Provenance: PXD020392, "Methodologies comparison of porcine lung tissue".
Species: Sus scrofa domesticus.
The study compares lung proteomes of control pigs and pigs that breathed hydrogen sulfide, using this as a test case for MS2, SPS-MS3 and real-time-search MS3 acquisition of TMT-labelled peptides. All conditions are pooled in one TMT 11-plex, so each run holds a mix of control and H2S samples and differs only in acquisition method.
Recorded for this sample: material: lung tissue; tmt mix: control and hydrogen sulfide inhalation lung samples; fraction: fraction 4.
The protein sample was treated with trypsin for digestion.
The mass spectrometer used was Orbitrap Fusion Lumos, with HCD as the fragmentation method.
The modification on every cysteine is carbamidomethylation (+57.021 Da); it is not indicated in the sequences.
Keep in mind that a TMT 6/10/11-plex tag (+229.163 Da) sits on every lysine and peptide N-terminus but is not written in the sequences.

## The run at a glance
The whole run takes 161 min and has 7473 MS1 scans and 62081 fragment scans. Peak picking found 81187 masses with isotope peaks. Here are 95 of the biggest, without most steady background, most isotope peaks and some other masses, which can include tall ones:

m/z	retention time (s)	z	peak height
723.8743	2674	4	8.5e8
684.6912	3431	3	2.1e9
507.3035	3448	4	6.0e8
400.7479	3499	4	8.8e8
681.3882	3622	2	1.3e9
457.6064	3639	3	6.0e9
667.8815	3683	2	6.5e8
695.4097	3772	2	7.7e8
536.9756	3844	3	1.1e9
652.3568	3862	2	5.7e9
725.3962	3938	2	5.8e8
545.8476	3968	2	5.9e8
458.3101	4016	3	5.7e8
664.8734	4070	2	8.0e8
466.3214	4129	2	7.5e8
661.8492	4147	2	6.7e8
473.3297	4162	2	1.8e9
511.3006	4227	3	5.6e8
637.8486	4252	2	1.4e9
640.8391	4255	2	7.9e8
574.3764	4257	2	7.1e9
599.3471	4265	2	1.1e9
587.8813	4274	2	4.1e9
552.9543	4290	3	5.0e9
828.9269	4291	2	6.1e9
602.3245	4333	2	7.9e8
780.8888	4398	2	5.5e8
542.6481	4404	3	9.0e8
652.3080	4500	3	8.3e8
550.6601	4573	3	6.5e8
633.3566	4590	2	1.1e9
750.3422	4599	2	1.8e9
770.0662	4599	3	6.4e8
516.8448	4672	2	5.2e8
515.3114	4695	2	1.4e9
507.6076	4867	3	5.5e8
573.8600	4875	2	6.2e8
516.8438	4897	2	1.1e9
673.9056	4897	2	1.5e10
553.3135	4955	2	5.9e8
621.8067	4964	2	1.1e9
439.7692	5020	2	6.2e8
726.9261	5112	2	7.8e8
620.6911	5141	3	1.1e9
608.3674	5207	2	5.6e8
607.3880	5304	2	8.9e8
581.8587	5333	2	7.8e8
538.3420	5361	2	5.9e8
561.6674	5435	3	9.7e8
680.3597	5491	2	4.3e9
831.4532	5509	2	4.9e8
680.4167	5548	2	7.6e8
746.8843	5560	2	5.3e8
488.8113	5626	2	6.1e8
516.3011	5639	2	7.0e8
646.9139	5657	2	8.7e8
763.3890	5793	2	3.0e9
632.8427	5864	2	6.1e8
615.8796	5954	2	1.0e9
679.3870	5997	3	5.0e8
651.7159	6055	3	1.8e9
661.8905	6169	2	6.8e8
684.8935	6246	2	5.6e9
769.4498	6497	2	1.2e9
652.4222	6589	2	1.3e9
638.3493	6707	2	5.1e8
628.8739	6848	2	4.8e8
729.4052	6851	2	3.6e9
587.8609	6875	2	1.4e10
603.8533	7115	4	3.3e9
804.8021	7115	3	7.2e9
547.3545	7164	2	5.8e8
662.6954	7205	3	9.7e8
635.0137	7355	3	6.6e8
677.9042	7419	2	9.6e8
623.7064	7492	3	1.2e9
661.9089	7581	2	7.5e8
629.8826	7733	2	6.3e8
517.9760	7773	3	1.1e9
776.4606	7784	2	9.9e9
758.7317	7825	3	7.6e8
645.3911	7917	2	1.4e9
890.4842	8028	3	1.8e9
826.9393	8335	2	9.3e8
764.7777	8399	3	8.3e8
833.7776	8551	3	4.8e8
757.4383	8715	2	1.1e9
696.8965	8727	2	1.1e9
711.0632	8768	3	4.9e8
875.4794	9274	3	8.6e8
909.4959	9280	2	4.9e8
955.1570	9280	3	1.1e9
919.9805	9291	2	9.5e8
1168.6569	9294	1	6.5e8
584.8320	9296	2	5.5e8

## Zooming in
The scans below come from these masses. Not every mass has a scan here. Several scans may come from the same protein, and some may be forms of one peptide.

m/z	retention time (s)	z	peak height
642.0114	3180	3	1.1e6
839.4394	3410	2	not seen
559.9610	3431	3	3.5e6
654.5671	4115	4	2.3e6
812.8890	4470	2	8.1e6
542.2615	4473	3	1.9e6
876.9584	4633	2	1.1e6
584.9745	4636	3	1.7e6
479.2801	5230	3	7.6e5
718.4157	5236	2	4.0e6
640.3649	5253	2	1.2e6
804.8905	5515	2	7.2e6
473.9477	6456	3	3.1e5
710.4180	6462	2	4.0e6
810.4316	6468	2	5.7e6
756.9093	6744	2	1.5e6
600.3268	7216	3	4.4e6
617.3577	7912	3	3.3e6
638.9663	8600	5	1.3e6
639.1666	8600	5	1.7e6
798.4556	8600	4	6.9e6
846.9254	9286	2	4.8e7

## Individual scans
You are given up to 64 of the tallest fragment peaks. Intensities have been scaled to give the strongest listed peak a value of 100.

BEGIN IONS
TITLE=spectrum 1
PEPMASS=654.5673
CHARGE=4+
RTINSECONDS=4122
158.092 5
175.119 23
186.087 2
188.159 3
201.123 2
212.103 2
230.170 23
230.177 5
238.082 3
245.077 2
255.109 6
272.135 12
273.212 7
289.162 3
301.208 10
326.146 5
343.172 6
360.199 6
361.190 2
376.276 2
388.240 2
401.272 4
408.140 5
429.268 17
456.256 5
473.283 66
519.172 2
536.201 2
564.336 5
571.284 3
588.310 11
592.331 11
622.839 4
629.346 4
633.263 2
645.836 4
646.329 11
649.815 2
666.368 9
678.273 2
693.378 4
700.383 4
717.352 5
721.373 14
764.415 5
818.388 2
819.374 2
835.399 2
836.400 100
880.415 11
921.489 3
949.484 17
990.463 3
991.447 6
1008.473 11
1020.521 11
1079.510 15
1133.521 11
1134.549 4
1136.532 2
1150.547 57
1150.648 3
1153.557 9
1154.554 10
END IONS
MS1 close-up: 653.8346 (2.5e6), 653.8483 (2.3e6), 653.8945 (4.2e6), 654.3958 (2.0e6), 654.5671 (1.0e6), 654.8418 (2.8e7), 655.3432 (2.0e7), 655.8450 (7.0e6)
What each peak is: y1 175.12, y6 666.37, y12++ 649.82, b2 388.24, b5 629.35, b6 700.38, y1-NH3 158.09, whole tag 230.17
Candidate sequences:
1. GTPSGAESCLGAPGPEHDPHGSLR	moderate, 75%
Source protein: BLOC-1 related complex subunit 6 (BORCS6, A0A4X1V944), if the peptide is right
Probably mixed in: AQYEDIANR/2 at m/z 654.84, with y2 289.16, y3 360.20, b2 429.27, y4 473.28, y5 588.31, b3 592.33, y6 717.35, b4 721.37, b5 836.40, y7 880.42, b6 949.48, y8 1008.47, b7 1020.52

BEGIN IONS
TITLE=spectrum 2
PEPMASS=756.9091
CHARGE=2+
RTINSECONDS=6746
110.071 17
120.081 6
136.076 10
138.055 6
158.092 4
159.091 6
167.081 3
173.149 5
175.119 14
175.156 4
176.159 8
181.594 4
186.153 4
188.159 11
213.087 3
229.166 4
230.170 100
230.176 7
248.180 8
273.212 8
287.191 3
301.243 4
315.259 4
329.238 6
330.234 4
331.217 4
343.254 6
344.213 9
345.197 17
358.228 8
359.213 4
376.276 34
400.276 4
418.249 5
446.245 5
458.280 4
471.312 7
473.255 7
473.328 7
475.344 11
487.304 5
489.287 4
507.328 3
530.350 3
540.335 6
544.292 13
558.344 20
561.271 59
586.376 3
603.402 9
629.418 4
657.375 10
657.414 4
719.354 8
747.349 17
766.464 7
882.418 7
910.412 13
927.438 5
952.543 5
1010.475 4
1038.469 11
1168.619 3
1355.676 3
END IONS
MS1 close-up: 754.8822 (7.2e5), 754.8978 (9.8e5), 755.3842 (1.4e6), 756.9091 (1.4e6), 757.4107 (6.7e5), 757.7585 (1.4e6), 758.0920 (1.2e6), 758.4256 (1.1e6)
What each peak is: y1 376.28, y2 475.34, y3 603.40, y4 766.46, y5 952.54, y7 1168.62, b1 345.20, b2 446.25, b3 561.27, b4 747.35, b5 910.41, b6 1038.47, y3-NH3 586.38, a2 418.25, a4 719.35, a5 882.42, a6 1010.48, imm. Y 136.08, imm. W 159.09, whole tag 230.17
Candidate sequences:
1. DTDWYQVK	very strong, 99%
Source protein: Costars family protein ABRACL (ABRACL, A0A4X1VMG5)

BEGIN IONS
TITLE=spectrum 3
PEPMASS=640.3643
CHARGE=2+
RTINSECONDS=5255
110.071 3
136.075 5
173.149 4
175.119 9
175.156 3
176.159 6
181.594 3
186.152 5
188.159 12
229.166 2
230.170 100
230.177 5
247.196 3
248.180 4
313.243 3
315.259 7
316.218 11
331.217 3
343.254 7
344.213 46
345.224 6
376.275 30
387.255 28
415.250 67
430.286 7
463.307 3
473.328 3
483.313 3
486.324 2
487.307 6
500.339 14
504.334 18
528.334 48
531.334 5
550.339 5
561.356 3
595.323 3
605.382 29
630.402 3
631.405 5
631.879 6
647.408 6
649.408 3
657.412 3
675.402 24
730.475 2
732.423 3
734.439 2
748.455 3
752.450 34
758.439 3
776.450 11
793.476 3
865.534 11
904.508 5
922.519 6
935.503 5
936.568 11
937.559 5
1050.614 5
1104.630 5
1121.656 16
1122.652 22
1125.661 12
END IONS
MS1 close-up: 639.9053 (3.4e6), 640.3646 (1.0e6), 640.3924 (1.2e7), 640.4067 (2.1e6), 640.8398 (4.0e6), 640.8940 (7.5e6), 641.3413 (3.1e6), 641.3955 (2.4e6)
What each peak is: y1 175.12, y3 345.22, b1 331.22, b2 430.29, b4 657.41, b6 935.50, imm. Y 136.08, whole tag 230.17
Candidate sequences:
1. TVINYDVAR	strong, 90%
Source protein: ATP-dependent RNA helicase DDX42 (DDX42, A0A0B8RVY5)
Probably mixed in: NAIFTQK/2 at m/z 640.39, with y1 376.28, b2 415.25, y2 504.33, b3 528.33, y3 605.38, b4 675.40, y4 752.45, b5 776.45, y5 865.53, b6 904.51, y6 936.57

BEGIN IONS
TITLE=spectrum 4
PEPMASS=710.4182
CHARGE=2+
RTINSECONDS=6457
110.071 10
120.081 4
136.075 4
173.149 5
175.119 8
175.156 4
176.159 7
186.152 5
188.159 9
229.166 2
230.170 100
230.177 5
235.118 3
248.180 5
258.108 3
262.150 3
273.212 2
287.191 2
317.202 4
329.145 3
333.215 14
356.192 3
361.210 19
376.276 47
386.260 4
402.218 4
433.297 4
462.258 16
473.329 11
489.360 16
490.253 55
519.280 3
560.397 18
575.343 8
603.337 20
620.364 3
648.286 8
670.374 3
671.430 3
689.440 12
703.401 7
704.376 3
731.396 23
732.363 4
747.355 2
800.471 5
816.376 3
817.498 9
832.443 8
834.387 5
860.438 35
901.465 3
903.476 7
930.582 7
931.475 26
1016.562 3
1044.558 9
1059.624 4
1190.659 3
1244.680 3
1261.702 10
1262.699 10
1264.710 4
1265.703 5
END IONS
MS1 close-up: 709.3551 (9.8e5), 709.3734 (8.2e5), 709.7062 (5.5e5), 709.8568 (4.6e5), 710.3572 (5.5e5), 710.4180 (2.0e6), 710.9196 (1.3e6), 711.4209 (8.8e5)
What each peak is: y1 376.28, y2 489.36, y3 560.40, y4 689.44, y5 817.50, y6 930.58, y7 1059.62, b1 361.21, b2 490.25, b3 603.34, b4 731.40, b5 860.44, b6 931.48, b7 1044.56, y4-H2O 671.43, y5-NH3 800.47, a1 333.22, a2 462.26, a3 575.34, a4 703.40, a5 832.44, a6 903.48, a7 1016.56, QE internal 258.11, QEA internal 329.15, whole tag 230.17
Candidate sequences:
1. MEIQEAIK	very strong, 99%
Source protein: SWI/SNF related BAF chromatin remodeling complex subunit D2 (A0A8D1RI13)

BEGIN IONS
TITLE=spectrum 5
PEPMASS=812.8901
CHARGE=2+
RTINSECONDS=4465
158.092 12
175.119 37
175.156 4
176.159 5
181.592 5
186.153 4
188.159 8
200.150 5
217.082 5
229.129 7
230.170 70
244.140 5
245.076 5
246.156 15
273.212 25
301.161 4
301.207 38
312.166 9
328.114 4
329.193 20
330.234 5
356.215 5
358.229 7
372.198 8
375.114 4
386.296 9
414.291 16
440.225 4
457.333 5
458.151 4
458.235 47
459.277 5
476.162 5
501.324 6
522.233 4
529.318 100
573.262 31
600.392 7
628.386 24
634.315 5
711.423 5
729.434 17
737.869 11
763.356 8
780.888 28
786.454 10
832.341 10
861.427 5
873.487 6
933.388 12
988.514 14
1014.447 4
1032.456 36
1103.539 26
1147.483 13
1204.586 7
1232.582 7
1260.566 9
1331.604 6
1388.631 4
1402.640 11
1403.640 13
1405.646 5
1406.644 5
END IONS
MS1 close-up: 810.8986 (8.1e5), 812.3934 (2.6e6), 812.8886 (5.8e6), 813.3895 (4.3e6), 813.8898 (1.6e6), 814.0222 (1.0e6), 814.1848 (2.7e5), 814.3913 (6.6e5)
What each peak is: y1 175.12, y2 246.16, y4 522.23, b1 301.21, b2 414.29, b3 529.32, b4 628.39, b5 729.43, b6 786.45, b7 873.49, b8 988.51, b9 1103.54, b10 1232.58, y1-NH3 158.09, y2-NH3 229.13, y3-CH4SO 329.19, y4-CH4SO 458.24, y5-CH4SO 573.26, y8-CH4SO 832.34, y9-CH4SO 933.39, y10-CH4SO 1032.46, y11-CH4SO 1147.48, y12-CH4SO 1260.57, b5-H2O 711.42, a1 273.21, a2 386.30, a3 501.32, a4 600.39, a10 1204.59, parent-CH4SO++ 780.89, DE-CO internal 217.08, DE internal 245.08, GSDD internal 375.11, whole tag 230.17
Candidate sequences:
1. ALDVTGSDDEM[Oxidation]AR	very strong, 99%
Source protein: Acylamino-acid-releasing enzyme (APEH, P19205)

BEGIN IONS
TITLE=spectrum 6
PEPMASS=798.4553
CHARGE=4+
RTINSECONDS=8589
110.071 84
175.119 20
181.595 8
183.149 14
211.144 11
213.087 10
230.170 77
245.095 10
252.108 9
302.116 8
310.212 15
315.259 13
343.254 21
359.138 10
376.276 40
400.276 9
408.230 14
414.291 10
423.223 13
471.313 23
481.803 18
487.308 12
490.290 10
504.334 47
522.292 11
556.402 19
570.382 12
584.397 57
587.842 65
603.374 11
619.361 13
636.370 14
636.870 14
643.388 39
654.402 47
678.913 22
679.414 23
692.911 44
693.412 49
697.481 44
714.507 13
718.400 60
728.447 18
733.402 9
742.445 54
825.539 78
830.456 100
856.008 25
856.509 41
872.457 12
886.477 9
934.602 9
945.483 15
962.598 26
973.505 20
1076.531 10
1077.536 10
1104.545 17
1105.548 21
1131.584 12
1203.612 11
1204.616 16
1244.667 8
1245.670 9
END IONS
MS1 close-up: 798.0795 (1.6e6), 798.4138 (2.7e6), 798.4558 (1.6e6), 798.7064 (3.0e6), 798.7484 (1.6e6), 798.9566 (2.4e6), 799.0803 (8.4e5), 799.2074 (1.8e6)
What each peak is: y1 376.28, y2 504.33, y3 619.36, y4 733.40, y5 830.46, y6 945.48, y8 1131.58, y9 1244.67, b1 343.25, b2 414.29, b3 471.31, b4 584.40, b5 697.48, b6 825.54, b7 962.60, b7++ 481.80, b9++ 587.84, b10++ 636.37, b11++ 692.91, b12++ 742.45, b14++ 856.01, y2-NH3 487.31, a1 315.26, a4 556.40, a7 934.60, PI-CO internal 183.15, PI internal 211.14, PD internal 213.09, NH internal 252.11, PIV internal 310.21, PDPI internal 423.22, PDPIV internal 522.29, imm. H 110.07, whole tag 230.17, b10++ M+1 636.87, b11++ M+1 693.41, b14++ M+1 856.51, y9 M+1 1245.67
Candidate sequences:
1. LAGLLQHPDPIVINHVISVDPNDQK	very strong, 99%
Source protein: SWI/SNF related BAF chromatin remodeling complex subunit D2 (A0A8D1RI13)
Probably mixed in: M[Oxidation]LLDPM[Oxidation]GGIVMTNDGNAILR/3 at m/z 798.08, with y1 175.12, b2 490.29, b3 603.37, y6 643.39, b4 718.40, y8 872.46, y9 973.51, b8 1076.53, y10 1104.55, y11 1203.61

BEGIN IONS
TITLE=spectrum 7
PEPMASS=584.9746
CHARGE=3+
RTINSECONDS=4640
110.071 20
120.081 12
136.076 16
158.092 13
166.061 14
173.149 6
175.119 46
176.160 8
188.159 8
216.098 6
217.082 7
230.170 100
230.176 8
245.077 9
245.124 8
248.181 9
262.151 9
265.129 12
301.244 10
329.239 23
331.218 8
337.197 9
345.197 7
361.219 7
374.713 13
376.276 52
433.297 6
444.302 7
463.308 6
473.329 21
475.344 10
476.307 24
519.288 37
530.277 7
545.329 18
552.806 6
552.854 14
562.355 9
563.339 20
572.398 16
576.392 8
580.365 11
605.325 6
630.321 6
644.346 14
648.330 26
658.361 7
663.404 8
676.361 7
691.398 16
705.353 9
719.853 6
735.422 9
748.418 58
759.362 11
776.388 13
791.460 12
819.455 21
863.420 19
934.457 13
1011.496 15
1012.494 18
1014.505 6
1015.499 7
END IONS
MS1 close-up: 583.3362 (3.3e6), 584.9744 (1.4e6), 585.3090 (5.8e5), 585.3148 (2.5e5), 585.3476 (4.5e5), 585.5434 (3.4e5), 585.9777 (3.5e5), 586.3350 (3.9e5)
What each peak is: y1 175.12, y2 262.15, y3 361.22, y5 519.29, y6 648.33, y7 776.39, y8 863.42, y9 934.46, b1 329.24, b2 476.31, b3 563.34, b4 691.40, b5 748.42, b6 819.46, y1-NH3 158.09, y2-NH3 245.12, y6-H2O 630.32, y7-NH3 759.36, b3-H2O 545.33, a1 301.24, a4 663.40, a6 791.46, SQ internal 216.10, imm. F 120.08, whole tag 230.17
Candidate sequences:
1. VFSQGAASQEGTVSR	very strong, 99%
Source protein: PDZ domain-containing protein 2 (A0A481CF67)

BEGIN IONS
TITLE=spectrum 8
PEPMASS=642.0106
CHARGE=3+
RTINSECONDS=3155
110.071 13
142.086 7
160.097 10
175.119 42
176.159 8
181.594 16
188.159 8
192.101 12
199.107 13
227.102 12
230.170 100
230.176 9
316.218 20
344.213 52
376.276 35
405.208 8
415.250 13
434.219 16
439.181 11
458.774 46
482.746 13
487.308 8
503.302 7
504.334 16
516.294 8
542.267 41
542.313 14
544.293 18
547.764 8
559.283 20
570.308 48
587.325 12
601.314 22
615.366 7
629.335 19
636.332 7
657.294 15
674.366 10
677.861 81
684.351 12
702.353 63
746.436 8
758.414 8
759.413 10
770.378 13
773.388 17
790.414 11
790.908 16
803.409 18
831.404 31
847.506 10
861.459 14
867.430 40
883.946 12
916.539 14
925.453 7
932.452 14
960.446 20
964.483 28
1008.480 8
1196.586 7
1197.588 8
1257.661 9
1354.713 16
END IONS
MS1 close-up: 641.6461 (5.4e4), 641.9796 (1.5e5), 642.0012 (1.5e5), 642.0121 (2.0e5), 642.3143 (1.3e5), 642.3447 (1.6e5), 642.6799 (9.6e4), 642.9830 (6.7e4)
What each peak is: y1 175.12, y5 559.28, y6 916.54, y6++ 458.77, y9 1257.66, y9++ 629.34, y10 1354.71, y10++ 677.86, y12++ 790.91, b1 344.21, b3 570.31, b7 1008.48, b8-H2O++ 674.37, b10-H2O++ 758.41, a1 316.22, a3 542.31, parent-NH3+++ 636.33, PPED internal 439.18, whole tag 230.17
Candidate sequences:
1. NPEPPEDKPASER	very strong, 99%
Source protein: BLOC-1 related complex subunit 6 (BORCS6, A0A4X1V944)
Probably mixed in: GQEGTEEPPLDHTER/3 at m/z 641.98, with y3 405.21, b2 415.25, y4 542.27, b3 544.29, b4 601.31, y5 657.29, y6 770.38, b6 831.40, y7 867.43, b7 960.45, y8 964.48

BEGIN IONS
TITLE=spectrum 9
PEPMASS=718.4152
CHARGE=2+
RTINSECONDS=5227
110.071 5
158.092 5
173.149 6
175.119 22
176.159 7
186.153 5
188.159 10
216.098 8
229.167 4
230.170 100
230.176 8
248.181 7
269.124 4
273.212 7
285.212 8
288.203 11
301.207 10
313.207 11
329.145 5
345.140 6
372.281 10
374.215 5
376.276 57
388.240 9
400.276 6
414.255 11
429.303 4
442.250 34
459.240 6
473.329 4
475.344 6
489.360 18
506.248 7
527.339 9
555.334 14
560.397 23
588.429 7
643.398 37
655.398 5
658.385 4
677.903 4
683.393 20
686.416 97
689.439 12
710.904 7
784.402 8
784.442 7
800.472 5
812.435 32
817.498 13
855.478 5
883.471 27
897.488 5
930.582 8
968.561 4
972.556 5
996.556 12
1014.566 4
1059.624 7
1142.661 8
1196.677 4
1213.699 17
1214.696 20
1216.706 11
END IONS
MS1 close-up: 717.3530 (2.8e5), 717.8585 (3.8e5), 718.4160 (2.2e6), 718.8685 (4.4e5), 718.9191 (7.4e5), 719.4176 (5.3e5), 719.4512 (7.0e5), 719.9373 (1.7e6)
Relative to scan 4, the neutral mass is about 15.99 Da heavier. Shared peaks include scan 4's y1, y2, y3, y4, y5, y6 and y7. Moved by the same mass: scan 4's b2 to 506.25.
What each peak is: y1 376.28, y2 489.36, y3 560.40, y4 689.44, y5 817.50, y6 930.58, y7 1059.62, b2 506.25, y5-NH3 800.47, b2-CH4SO 442.25, b3-CH4SO 555.33, b4-CH4SO 683.39, b5-CH4SO 812.44, b6-CH4SO 883.47, b7-CH4SO 996.56, parent-CH4SO++ 686.42, whole tag 230.17
Candidate sequences:
1. M[Oxidation]EIQEAIK	very strong, 99%
Source protein: SWI/SNF related BAF chromatin remodeling complex subunit D2 (A0A8D1RI13)

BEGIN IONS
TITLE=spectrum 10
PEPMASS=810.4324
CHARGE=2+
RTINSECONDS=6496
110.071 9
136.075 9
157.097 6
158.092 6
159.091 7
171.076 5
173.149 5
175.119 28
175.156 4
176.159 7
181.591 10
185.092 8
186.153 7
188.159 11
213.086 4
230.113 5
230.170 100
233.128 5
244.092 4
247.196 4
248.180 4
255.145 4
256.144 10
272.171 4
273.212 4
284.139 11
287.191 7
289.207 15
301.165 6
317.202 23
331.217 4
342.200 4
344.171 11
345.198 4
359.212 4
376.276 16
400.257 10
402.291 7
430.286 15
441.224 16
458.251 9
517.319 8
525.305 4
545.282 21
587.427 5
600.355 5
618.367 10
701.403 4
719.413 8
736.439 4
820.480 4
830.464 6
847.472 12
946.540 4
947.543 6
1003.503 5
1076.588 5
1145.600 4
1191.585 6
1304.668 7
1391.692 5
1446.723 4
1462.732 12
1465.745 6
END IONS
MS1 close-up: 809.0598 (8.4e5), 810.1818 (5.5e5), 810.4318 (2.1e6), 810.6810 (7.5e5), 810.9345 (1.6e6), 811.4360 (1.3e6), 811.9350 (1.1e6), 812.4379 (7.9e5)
What each peak is: y1 175.12, y3 458.25, y4 545.28, b1 317.20, b2 430.29, b3 517.32, b4 618.37, b5 719.41, b6 847.47, b7 946.54, y1-NH3 158.09, y2-NH3 344.17, y3-NH3 441.22, b4-H2O 600.36, b5-H2O 701.40, a1 289.21, a2 402.29, imm. W 159.09, whole tag 230.17
Candidate sequences:
1. SLSTTQVESPWR	very strong, 99%
Source protein: PDZ domain-containing protein 2 (A0A481CF67)

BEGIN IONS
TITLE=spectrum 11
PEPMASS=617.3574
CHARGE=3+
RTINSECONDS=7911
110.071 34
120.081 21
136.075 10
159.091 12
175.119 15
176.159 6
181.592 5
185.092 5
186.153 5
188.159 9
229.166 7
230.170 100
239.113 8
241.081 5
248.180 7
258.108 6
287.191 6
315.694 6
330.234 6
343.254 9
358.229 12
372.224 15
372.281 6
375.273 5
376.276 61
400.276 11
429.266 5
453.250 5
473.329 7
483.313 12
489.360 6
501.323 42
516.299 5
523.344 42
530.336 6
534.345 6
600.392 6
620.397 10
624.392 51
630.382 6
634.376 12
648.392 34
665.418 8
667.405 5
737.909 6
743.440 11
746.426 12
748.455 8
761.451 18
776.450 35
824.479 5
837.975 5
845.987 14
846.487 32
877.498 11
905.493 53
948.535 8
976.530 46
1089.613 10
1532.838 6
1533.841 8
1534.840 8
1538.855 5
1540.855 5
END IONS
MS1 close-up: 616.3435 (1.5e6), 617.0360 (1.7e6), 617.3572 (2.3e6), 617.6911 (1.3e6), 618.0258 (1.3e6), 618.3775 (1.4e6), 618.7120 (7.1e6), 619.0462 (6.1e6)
What each peak is: y1 376.28, y2 523.34, y3 624.39, y4 761.45, b1 287.19, b2 400.28, b3 501.32, b4 648.39, b5 776.45, b6 905.49, b7 976.53, b8 1089.61, y4-H2O 743.44, y4-H2O++ 372.22, b3-H2O 483.31, b4-H2O 630.38, a2 372.28, a3 473.33, a4 620.40, a5 748.46, a6 877.50, a7 948.54, HT internal 239.11, QE internal 258.11, imm. H 110.07, imm. F 120.08, whole tag 230.17
Candidate sequences:
1. GLTFQEAIHTFK	very strong, 99%
Source protein: PDZ domain-containing protein 2 (A0A481CF67)

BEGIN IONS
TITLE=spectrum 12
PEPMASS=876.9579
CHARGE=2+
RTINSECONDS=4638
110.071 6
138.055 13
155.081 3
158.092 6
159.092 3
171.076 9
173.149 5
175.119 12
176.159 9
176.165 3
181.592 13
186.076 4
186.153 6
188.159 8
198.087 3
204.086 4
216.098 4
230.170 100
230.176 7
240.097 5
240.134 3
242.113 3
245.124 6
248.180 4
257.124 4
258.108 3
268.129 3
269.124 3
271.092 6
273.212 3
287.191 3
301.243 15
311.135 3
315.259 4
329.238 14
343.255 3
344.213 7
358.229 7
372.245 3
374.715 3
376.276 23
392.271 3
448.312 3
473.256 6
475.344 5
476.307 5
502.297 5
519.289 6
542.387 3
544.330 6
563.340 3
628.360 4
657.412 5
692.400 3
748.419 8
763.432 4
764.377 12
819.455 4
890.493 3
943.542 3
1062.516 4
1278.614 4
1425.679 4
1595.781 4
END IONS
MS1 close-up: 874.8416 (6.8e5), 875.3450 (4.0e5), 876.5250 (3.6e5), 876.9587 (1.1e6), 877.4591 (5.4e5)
Same neutral mass as scan 7, in a different charge state and at about the same time. Recurring here: that scan's b1, b2, b3, b5, b6, y1 and y5.
What each peak is: y1 175.12, y5 519.29, y11 1062.52, b1 329.24, b2 476.31, b3 563.34, b5 748.42, b6 819.46, b7 890.49, y1-NH3 158.09, y2-NH3 245.12, a1 301.24, a2 448.31, whole tag 230.17
Candidate sequences:
1. VFSQGAASQEGTVSR	very strong, 99%
Source protein: PDZ domain-containing protein 2 (A0A481CF67)

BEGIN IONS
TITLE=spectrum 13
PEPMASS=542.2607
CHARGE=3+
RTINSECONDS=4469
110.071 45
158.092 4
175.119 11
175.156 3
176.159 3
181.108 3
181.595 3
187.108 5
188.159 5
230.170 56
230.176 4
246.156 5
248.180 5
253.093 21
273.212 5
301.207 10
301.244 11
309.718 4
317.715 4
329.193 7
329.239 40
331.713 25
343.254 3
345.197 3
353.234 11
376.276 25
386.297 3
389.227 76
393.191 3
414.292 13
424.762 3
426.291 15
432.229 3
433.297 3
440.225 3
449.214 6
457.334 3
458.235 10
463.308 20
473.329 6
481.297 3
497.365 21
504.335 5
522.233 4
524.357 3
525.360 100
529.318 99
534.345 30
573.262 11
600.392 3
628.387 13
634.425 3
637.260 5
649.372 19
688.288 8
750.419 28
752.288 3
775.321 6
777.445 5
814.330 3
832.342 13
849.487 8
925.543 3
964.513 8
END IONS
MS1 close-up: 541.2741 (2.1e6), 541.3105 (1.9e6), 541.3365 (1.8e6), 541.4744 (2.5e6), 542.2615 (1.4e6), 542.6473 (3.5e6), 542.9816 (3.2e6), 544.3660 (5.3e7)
Same neutral mass as scan 5, in a different charge state and at about the same time. Shared peaks include scan 5's b1, b2, b3, b4, y1, y2 and y4.
What each peak is: y1 175.12, y2 246.16, y3 393.19, y4 522.23, y5 637.26, y6 752.29, b1 301.21, b2 414.29, b3 529.32, b4 628.39, y1-NH3 158.09, y3-CH4SO 329.19, y4-CH4SO 458.24, y5-CH4SO 573.26, y6-CH4SO 688.29, y7-CH4SO 775.32, y8-CH4SO 832.34, a1 273.21, a2 386.30, a4 600.39, whole tag 230.17
Candidate sequences:
1. ALDVTGSDDEM[Oxidation]AR	very strong, 99%
Source protein: Acylamino-acid-releasing enzyme (APEH, P19205)
Probably mixed in: VPVHDVTDASK/3 at m/z 542.65, with y1 376.28, b2 426.29, y2 463.31, b3 525.36, y3 534.35, y4 649.37, y5 750.42, b5 777.45, y6 849.49, y7 964.51

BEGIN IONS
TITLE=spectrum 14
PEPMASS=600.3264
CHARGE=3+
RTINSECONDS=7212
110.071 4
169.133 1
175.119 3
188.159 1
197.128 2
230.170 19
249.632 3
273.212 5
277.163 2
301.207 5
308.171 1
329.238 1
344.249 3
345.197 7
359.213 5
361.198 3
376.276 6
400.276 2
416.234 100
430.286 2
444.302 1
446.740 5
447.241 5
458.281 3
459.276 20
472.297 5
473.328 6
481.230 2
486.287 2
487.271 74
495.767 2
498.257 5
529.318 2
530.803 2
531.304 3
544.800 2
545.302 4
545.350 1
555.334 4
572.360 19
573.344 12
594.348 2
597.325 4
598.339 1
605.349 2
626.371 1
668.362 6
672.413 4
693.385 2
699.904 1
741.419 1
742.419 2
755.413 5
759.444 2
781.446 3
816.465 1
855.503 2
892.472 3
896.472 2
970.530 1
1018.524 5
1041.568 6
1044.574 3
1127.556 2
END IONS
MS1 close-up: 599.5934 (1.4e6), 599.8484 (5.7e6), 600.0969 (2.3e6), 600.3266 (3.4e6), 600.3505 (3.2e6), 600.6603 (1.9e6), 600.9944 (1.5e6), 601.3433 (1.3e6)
What each peak is: y1 175.12, y2 361.20, y3 498.26, y3++ 249.63, y4 597.33, y5 668.36, y6 781.45, y7 896.47, y10 1127.56, b1 359.21, b2 472.30, b3 573.34, b4 672.41, b5 759.44, b6 816.47, b8 1018.52, y3-NH3 481.23, b3-H2O 555.33, a2 444.30, a3 545.35, imm. H 110.07, whole tag 230.17
Candidate sequences:
1. ELTVSGSDLAVHWR	very strong, 99%
Source protein: L antigen family member 3 (LAGE3, A0A287AKR8)

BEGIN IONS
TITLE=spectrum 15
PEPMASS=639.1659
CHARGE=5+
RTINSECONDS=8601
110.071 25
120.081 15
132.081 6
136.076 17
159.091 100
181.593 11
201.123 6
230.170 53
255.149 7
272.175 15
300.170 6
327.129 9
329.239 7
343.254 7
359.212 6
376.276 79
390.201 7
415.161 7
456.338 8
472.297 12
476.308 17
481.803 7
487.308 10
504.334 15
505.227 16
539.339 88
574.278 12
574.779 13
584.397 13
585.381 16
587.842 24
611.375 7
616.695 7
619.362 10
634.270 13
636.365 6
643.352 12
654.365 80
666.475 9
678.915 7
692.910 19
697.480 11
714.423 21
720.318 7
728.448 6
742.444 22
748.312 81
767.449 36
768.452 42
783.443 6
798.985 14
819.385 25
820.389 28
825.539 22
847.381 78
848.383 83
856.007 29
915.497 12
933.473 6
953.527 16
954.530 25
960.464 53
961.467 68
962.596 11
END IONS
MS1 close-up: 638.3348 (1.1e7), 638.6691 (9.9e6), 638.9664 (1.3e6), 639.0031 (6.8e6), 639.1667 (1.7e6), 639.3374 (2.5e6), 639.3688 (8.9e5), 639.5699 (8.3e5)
What each peak is: y1 376.28, y2 504.33, y3 619.36, b1 343.25, b4 584.40, b5 697.48, b6 825.54, b7 962.60, b7++ 481.80, b9++ 587.84, b10++ 636.37, b11++ 692.91, b12++ 742.44, b13++ 798.99, b14++ 856.01, b15+++ 616.70, y2-NH3 487.31, DPN internal 327.13, imm. H 110.07, whole tag 230.17
Candidate sequences:
1. LAGLLQHPDPIVINHVISVDPNDQK isolated at M+1	very strong, 98%
Source protein: SWI/SNF related BAF chromatin remodeling complex subunit D2 (A0A8D1RI13)

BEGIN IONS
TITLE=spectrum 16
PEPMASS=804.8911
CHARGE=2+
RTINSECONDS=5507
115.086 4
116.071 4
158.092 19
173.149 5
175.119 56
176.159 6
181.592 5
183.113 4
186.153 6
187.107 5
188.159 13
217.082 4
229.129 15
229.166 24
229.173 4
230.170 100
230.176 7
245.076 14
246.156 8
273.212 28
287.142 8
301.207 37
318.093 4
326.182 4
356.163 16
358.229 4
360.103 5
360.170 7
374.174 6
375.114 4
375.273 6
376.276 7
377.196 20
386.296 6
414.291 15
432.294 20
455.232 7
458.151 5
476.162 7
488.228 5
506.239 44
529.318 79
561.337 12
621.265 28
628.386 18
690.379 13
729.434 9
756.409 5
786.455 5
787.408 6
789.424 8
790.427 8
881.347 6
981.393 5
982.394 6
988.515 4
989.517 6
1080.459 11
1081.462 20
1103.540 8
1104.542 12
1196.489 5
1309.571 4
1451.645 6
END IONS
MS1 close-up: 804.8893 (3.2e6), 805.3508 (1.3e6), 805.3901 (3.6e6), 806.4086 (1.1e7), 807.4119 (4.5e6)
Against scan 13, this peptide measures about 15.99 Da lighter. The peaks in common include that scan's b1, b2, b3, b4, y1 and y2. Shifted by that mass: that scan's y3 to 377.20, y4 to 506.24, y5 to 621.27.
What each peak is: y1 175.12, y2 246.16, y3 377.20, y4 506.24, y5 621.27, y9 981.39, y10 1080.46, b1 301.21, b2 414.29, b3 529.32, b4 628.39, b5 729.43, b6 786.46, b8 988.52, b9 1103.54, y1-NH3 158.09, y2-NH3 229.13, y3-NH3 360.17, y4-H2O 488.23, a1 273.21, a2 386.30, DE-CO internal 217.08, DE internal 245.08, SDD internal 318.09, DDE internal 360.10, GSDD internal 375.11, whole tag 230.17
Candidate sequences:
1. ALDVTGSDDEMAR	very strong, 99%
Source protein: Acylamino-acid-releasing enzyme (APEH, P19205)

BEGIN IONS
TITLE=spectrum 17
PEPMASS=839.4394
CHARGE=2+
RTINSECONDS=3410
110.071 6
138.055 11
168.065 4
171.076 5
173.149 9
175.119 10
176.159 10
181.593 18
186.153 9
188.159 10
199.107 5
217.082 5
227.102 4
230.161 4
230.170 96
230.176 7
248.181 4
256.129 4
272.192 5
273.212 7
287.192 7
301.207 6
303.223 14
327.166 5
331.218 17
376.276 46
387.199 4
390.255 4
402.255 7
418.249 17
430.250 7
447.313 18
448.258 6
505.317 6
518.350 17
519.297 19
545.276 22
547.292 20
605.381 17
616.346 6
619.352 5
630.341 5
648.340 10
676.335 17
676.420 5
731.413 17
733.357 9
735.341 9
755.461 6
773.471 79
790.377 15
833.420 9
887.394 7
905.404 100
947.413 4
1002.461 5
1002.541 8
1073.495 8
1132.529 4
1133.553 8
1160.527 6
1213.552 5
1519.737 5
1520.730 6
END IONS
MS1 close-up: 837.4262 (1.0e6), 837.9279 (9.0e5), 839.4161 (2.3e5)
What each peak is: y1 376.28, y2 447.31, y3 518.35, y4 605.38, y5 676.42, y6 773.47, y9 1002.54, b1 331.22, b2 418.25, b3 547.29, b4 676.34, b5 733.36, b6 790.38, b7 905.40, b8 1002.46, b9 1073.50, b10 1160.53, y6-H2O 755.46, b7-H2O 887.39, b11-H2O 1213.55, a1 303.22, a2 390.26, a3 519.30, a4 648.34, a10 1132.53, SE internal 217.08, PAS internal 256.13, PASA internal 327.17, whole tag 230.17
Candidate sequences:
1. TSEEGGDPASAAK	very strong, 99%
Source protein: L antigen family member 3 (LAGE3, A0A287AKR8)

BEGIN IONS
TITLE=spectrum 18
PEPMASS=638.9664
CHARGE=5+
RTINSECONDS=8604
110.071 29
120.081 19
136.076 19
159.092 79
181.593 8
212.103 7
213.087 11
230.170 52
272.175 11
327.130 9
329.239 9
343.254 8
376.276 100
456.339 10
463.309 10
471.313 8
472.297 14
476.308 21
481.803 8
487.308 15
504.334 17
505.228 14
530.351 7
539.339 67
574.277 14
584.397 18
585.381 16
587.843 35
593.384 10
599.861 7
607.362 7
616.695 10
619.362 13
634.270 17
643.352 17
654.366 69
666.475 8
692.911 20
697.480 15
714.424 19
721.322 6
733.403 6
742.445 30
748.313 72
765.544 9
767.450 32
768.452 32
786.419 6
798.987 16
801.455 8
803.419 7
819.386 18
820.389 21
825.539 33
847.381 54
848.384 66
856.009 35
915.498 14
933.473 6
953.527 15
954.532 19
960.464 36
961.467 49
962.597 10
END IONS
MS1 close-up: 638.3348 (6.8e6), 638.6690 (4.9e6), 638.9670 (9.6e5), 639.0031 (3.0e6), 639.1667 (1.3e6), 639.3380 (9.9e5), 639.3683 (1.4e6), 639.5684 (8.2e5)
Same neutral mass as scan 6, in a different charge state and at about the same time. Recurring here: that scan's b9++, b11++, b12++, b14++, y1, y2, y3 and y4.
What each peak is: y1 376.28, y2 504.33, y3 619.36, y4 733.40, b1 343.25, b3 471.31, b4 584.40, b5 697.48, b6 825.54, b7 962.60, b7++ 481.80, b9++ 587.84, b11++ 692.91, b12++ 742.45, b13++ 798.99, b14++ 856.01, b15+++ 616.70, y2-NH3 487.31, DPN internal 327.13, imm. H 110.07, whole tag 230.17
Candidate sequences:
1. LAGLLQHPDPIVINHVISVDPNDQK	very strong, 99%
Source protein: SWI/SNF related BAF chromatin remodeling complex subunit D2 (A0A8D1RI13)
Probably mixed in: CDENVLWLDYK/3 at m/z 638.33, with b2 505.23, y2 539.34, b3 634.27, y3 654.37, b4 748.31, y4 767.45, b5 847.38, y5 953.53, b6 960.46

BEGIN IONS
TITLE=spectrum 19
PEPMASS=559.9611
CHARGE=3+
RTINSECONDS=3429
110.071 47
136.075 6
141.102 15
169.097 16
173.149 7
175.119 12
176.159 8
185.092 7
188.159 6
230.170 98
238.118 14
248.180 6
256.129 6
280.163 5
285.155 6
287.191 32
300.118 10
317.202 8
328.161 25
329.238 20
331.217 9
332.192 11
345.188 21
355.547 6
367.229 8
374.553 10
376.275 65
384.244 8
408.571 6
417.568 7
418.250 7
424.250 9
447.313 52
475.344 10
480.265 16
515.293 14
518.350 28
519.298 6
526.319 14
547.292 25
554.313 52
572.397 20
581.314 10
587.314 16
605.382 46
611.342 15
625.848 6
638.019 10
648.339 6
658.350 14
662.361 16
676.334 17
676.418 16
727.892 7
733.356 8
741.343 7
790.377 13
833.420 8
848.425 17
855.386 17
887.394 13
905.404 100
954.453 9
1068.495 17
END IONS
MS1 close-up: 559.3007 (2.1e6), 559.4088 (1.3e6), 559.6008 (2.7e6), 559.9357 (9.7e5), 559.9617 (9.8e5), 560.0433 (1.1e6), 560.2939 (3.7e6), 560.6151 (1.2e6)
Same neutral mass as scan 17, at another charge and at about the same time. Shared peaks include that scan's b5, b6, b7, y1, y2, y3, y4 and y5.
What each peak is: y1 376.28, y2 447.31, y3 518.35, y4 605.38, y5 676.42, b1 331.22, b2 418.25, b3 547.29, b4 676.33, b5 733.36, b6 790.38, b7 905.40, b7-H2O 887.39, a3 519.30, a4 648.34, PAS-H2O internal 238.12, PAS internal 256.13, whole tag 230.17
Candidate sequences:
1. TSEEGGDPASAAK	very strong, 99%
Source protein: L antigen family member 3 (LAGE3, A0A287AKR8)

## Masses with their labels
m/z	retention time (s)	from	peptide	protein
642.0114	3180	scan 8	NPEPPEDKPASER	BORCS6
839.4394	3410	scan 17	TSEEGGDPASAAK	LAGE3
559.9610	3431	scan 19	TSEEGGDPASAAK	LAGE3
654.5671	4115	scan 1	GTPSGAESCLGAPGPEHDPHGSLR (uncertain)	BORCS6, if the peptide is right
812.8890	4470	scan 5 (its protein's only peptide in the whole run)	ALDVTGSDDEM[Oxidation]AR	APEH (rests on one peptide)
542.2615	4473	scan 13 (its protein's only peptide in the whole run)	ALDVTGSDDEM[Oxidation]AR	APEH (rests on one peptide)
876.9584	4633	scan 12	VFSQGAASQEGTVSR	PDZ domain-containing protein 2 (A0A481CF67)
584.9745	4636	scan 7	VFSQGAASQEGTVSR	PDZ domain-containing protein 2 (A0A481CF67)
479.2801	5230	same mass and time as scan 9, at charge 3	M[Oxidation]EIQEAIK	SWI/SNF related BAF chromatin remodeling complex subunit D2 (A0A8D1RI13)
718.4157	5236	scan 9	M[Oxidation]EIQEAIK	SWI/SNF related BAF chromatin remodeling complex subunit D2 (A0A8D1RI13)
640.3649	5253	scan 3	TVINYDVAR	DDX42
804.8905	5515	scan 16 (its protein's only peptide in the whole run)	ALDVTGSDDEMAR	APEH (rests on one peptide)
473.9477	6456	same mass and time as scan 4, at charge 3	MEIQEAIK	SWI/SNF related BAF chromatin remodeling complex subunit D2 (A0A8D1RI13)
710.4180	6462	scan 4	MEIQEAIK	SWI/SNF related BAF chromatin remodeling complex subunit D2 (A0A8D1RI13)
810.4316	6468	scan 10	SLSTTQVESPWR	PDZ domain-containing protein 2 (A0A481CF67)
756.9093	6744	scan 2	DTDWYQVK	ABRACL
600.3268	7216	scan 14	ELTVSGSDLAVHWR	LAGE3
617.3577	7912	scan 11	GLTFQEAIHTFK	PDZ domain-containing protein 2 (A0A481CF67)
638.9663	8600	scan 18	LAGLLQHPDPIVINHVISVDPNDQK	SWI/SNF related BAF chromatin remodeling complex subunit D2 (A0A8D1RI13)
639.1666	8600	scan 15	LAGLLQHPDPIVINHVISVDPNDQK isolated at M+1	SWI/SNF related BAF chromatin remodeling complex subunit D2 (A0A8D1RI13)
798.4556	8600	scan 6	LAGLLQHPDPIVINHVISVDPNDQK	SWI/SNF related BAF chromatin remodeling complex subunit D2 (A0A8D1RI13)
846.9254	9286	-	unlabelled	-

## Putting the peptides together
- Scans 4, 6, 9, 15 and 18: 2 peptides of SWI/SNF related BAF chromatin remodeling complex subunit D2 (A0A8D1RI13). These scans cover residues 178-185 and 377-401 of its 531 residues.
- Scans 7, 10, 11 and 12: 3 peptides of PDZ domain-containing protein 2 (A0A481CF67). These scans cover residues 568-579, 649-660 and 2651-2665 of its 2842 residues.
- Scans 14, 17 and 19: 2 peptides of L antigen family member 3 (LAGE3, A0A287AKR8). These scans cover residues 54-66 and 108-121 of its 155 residues.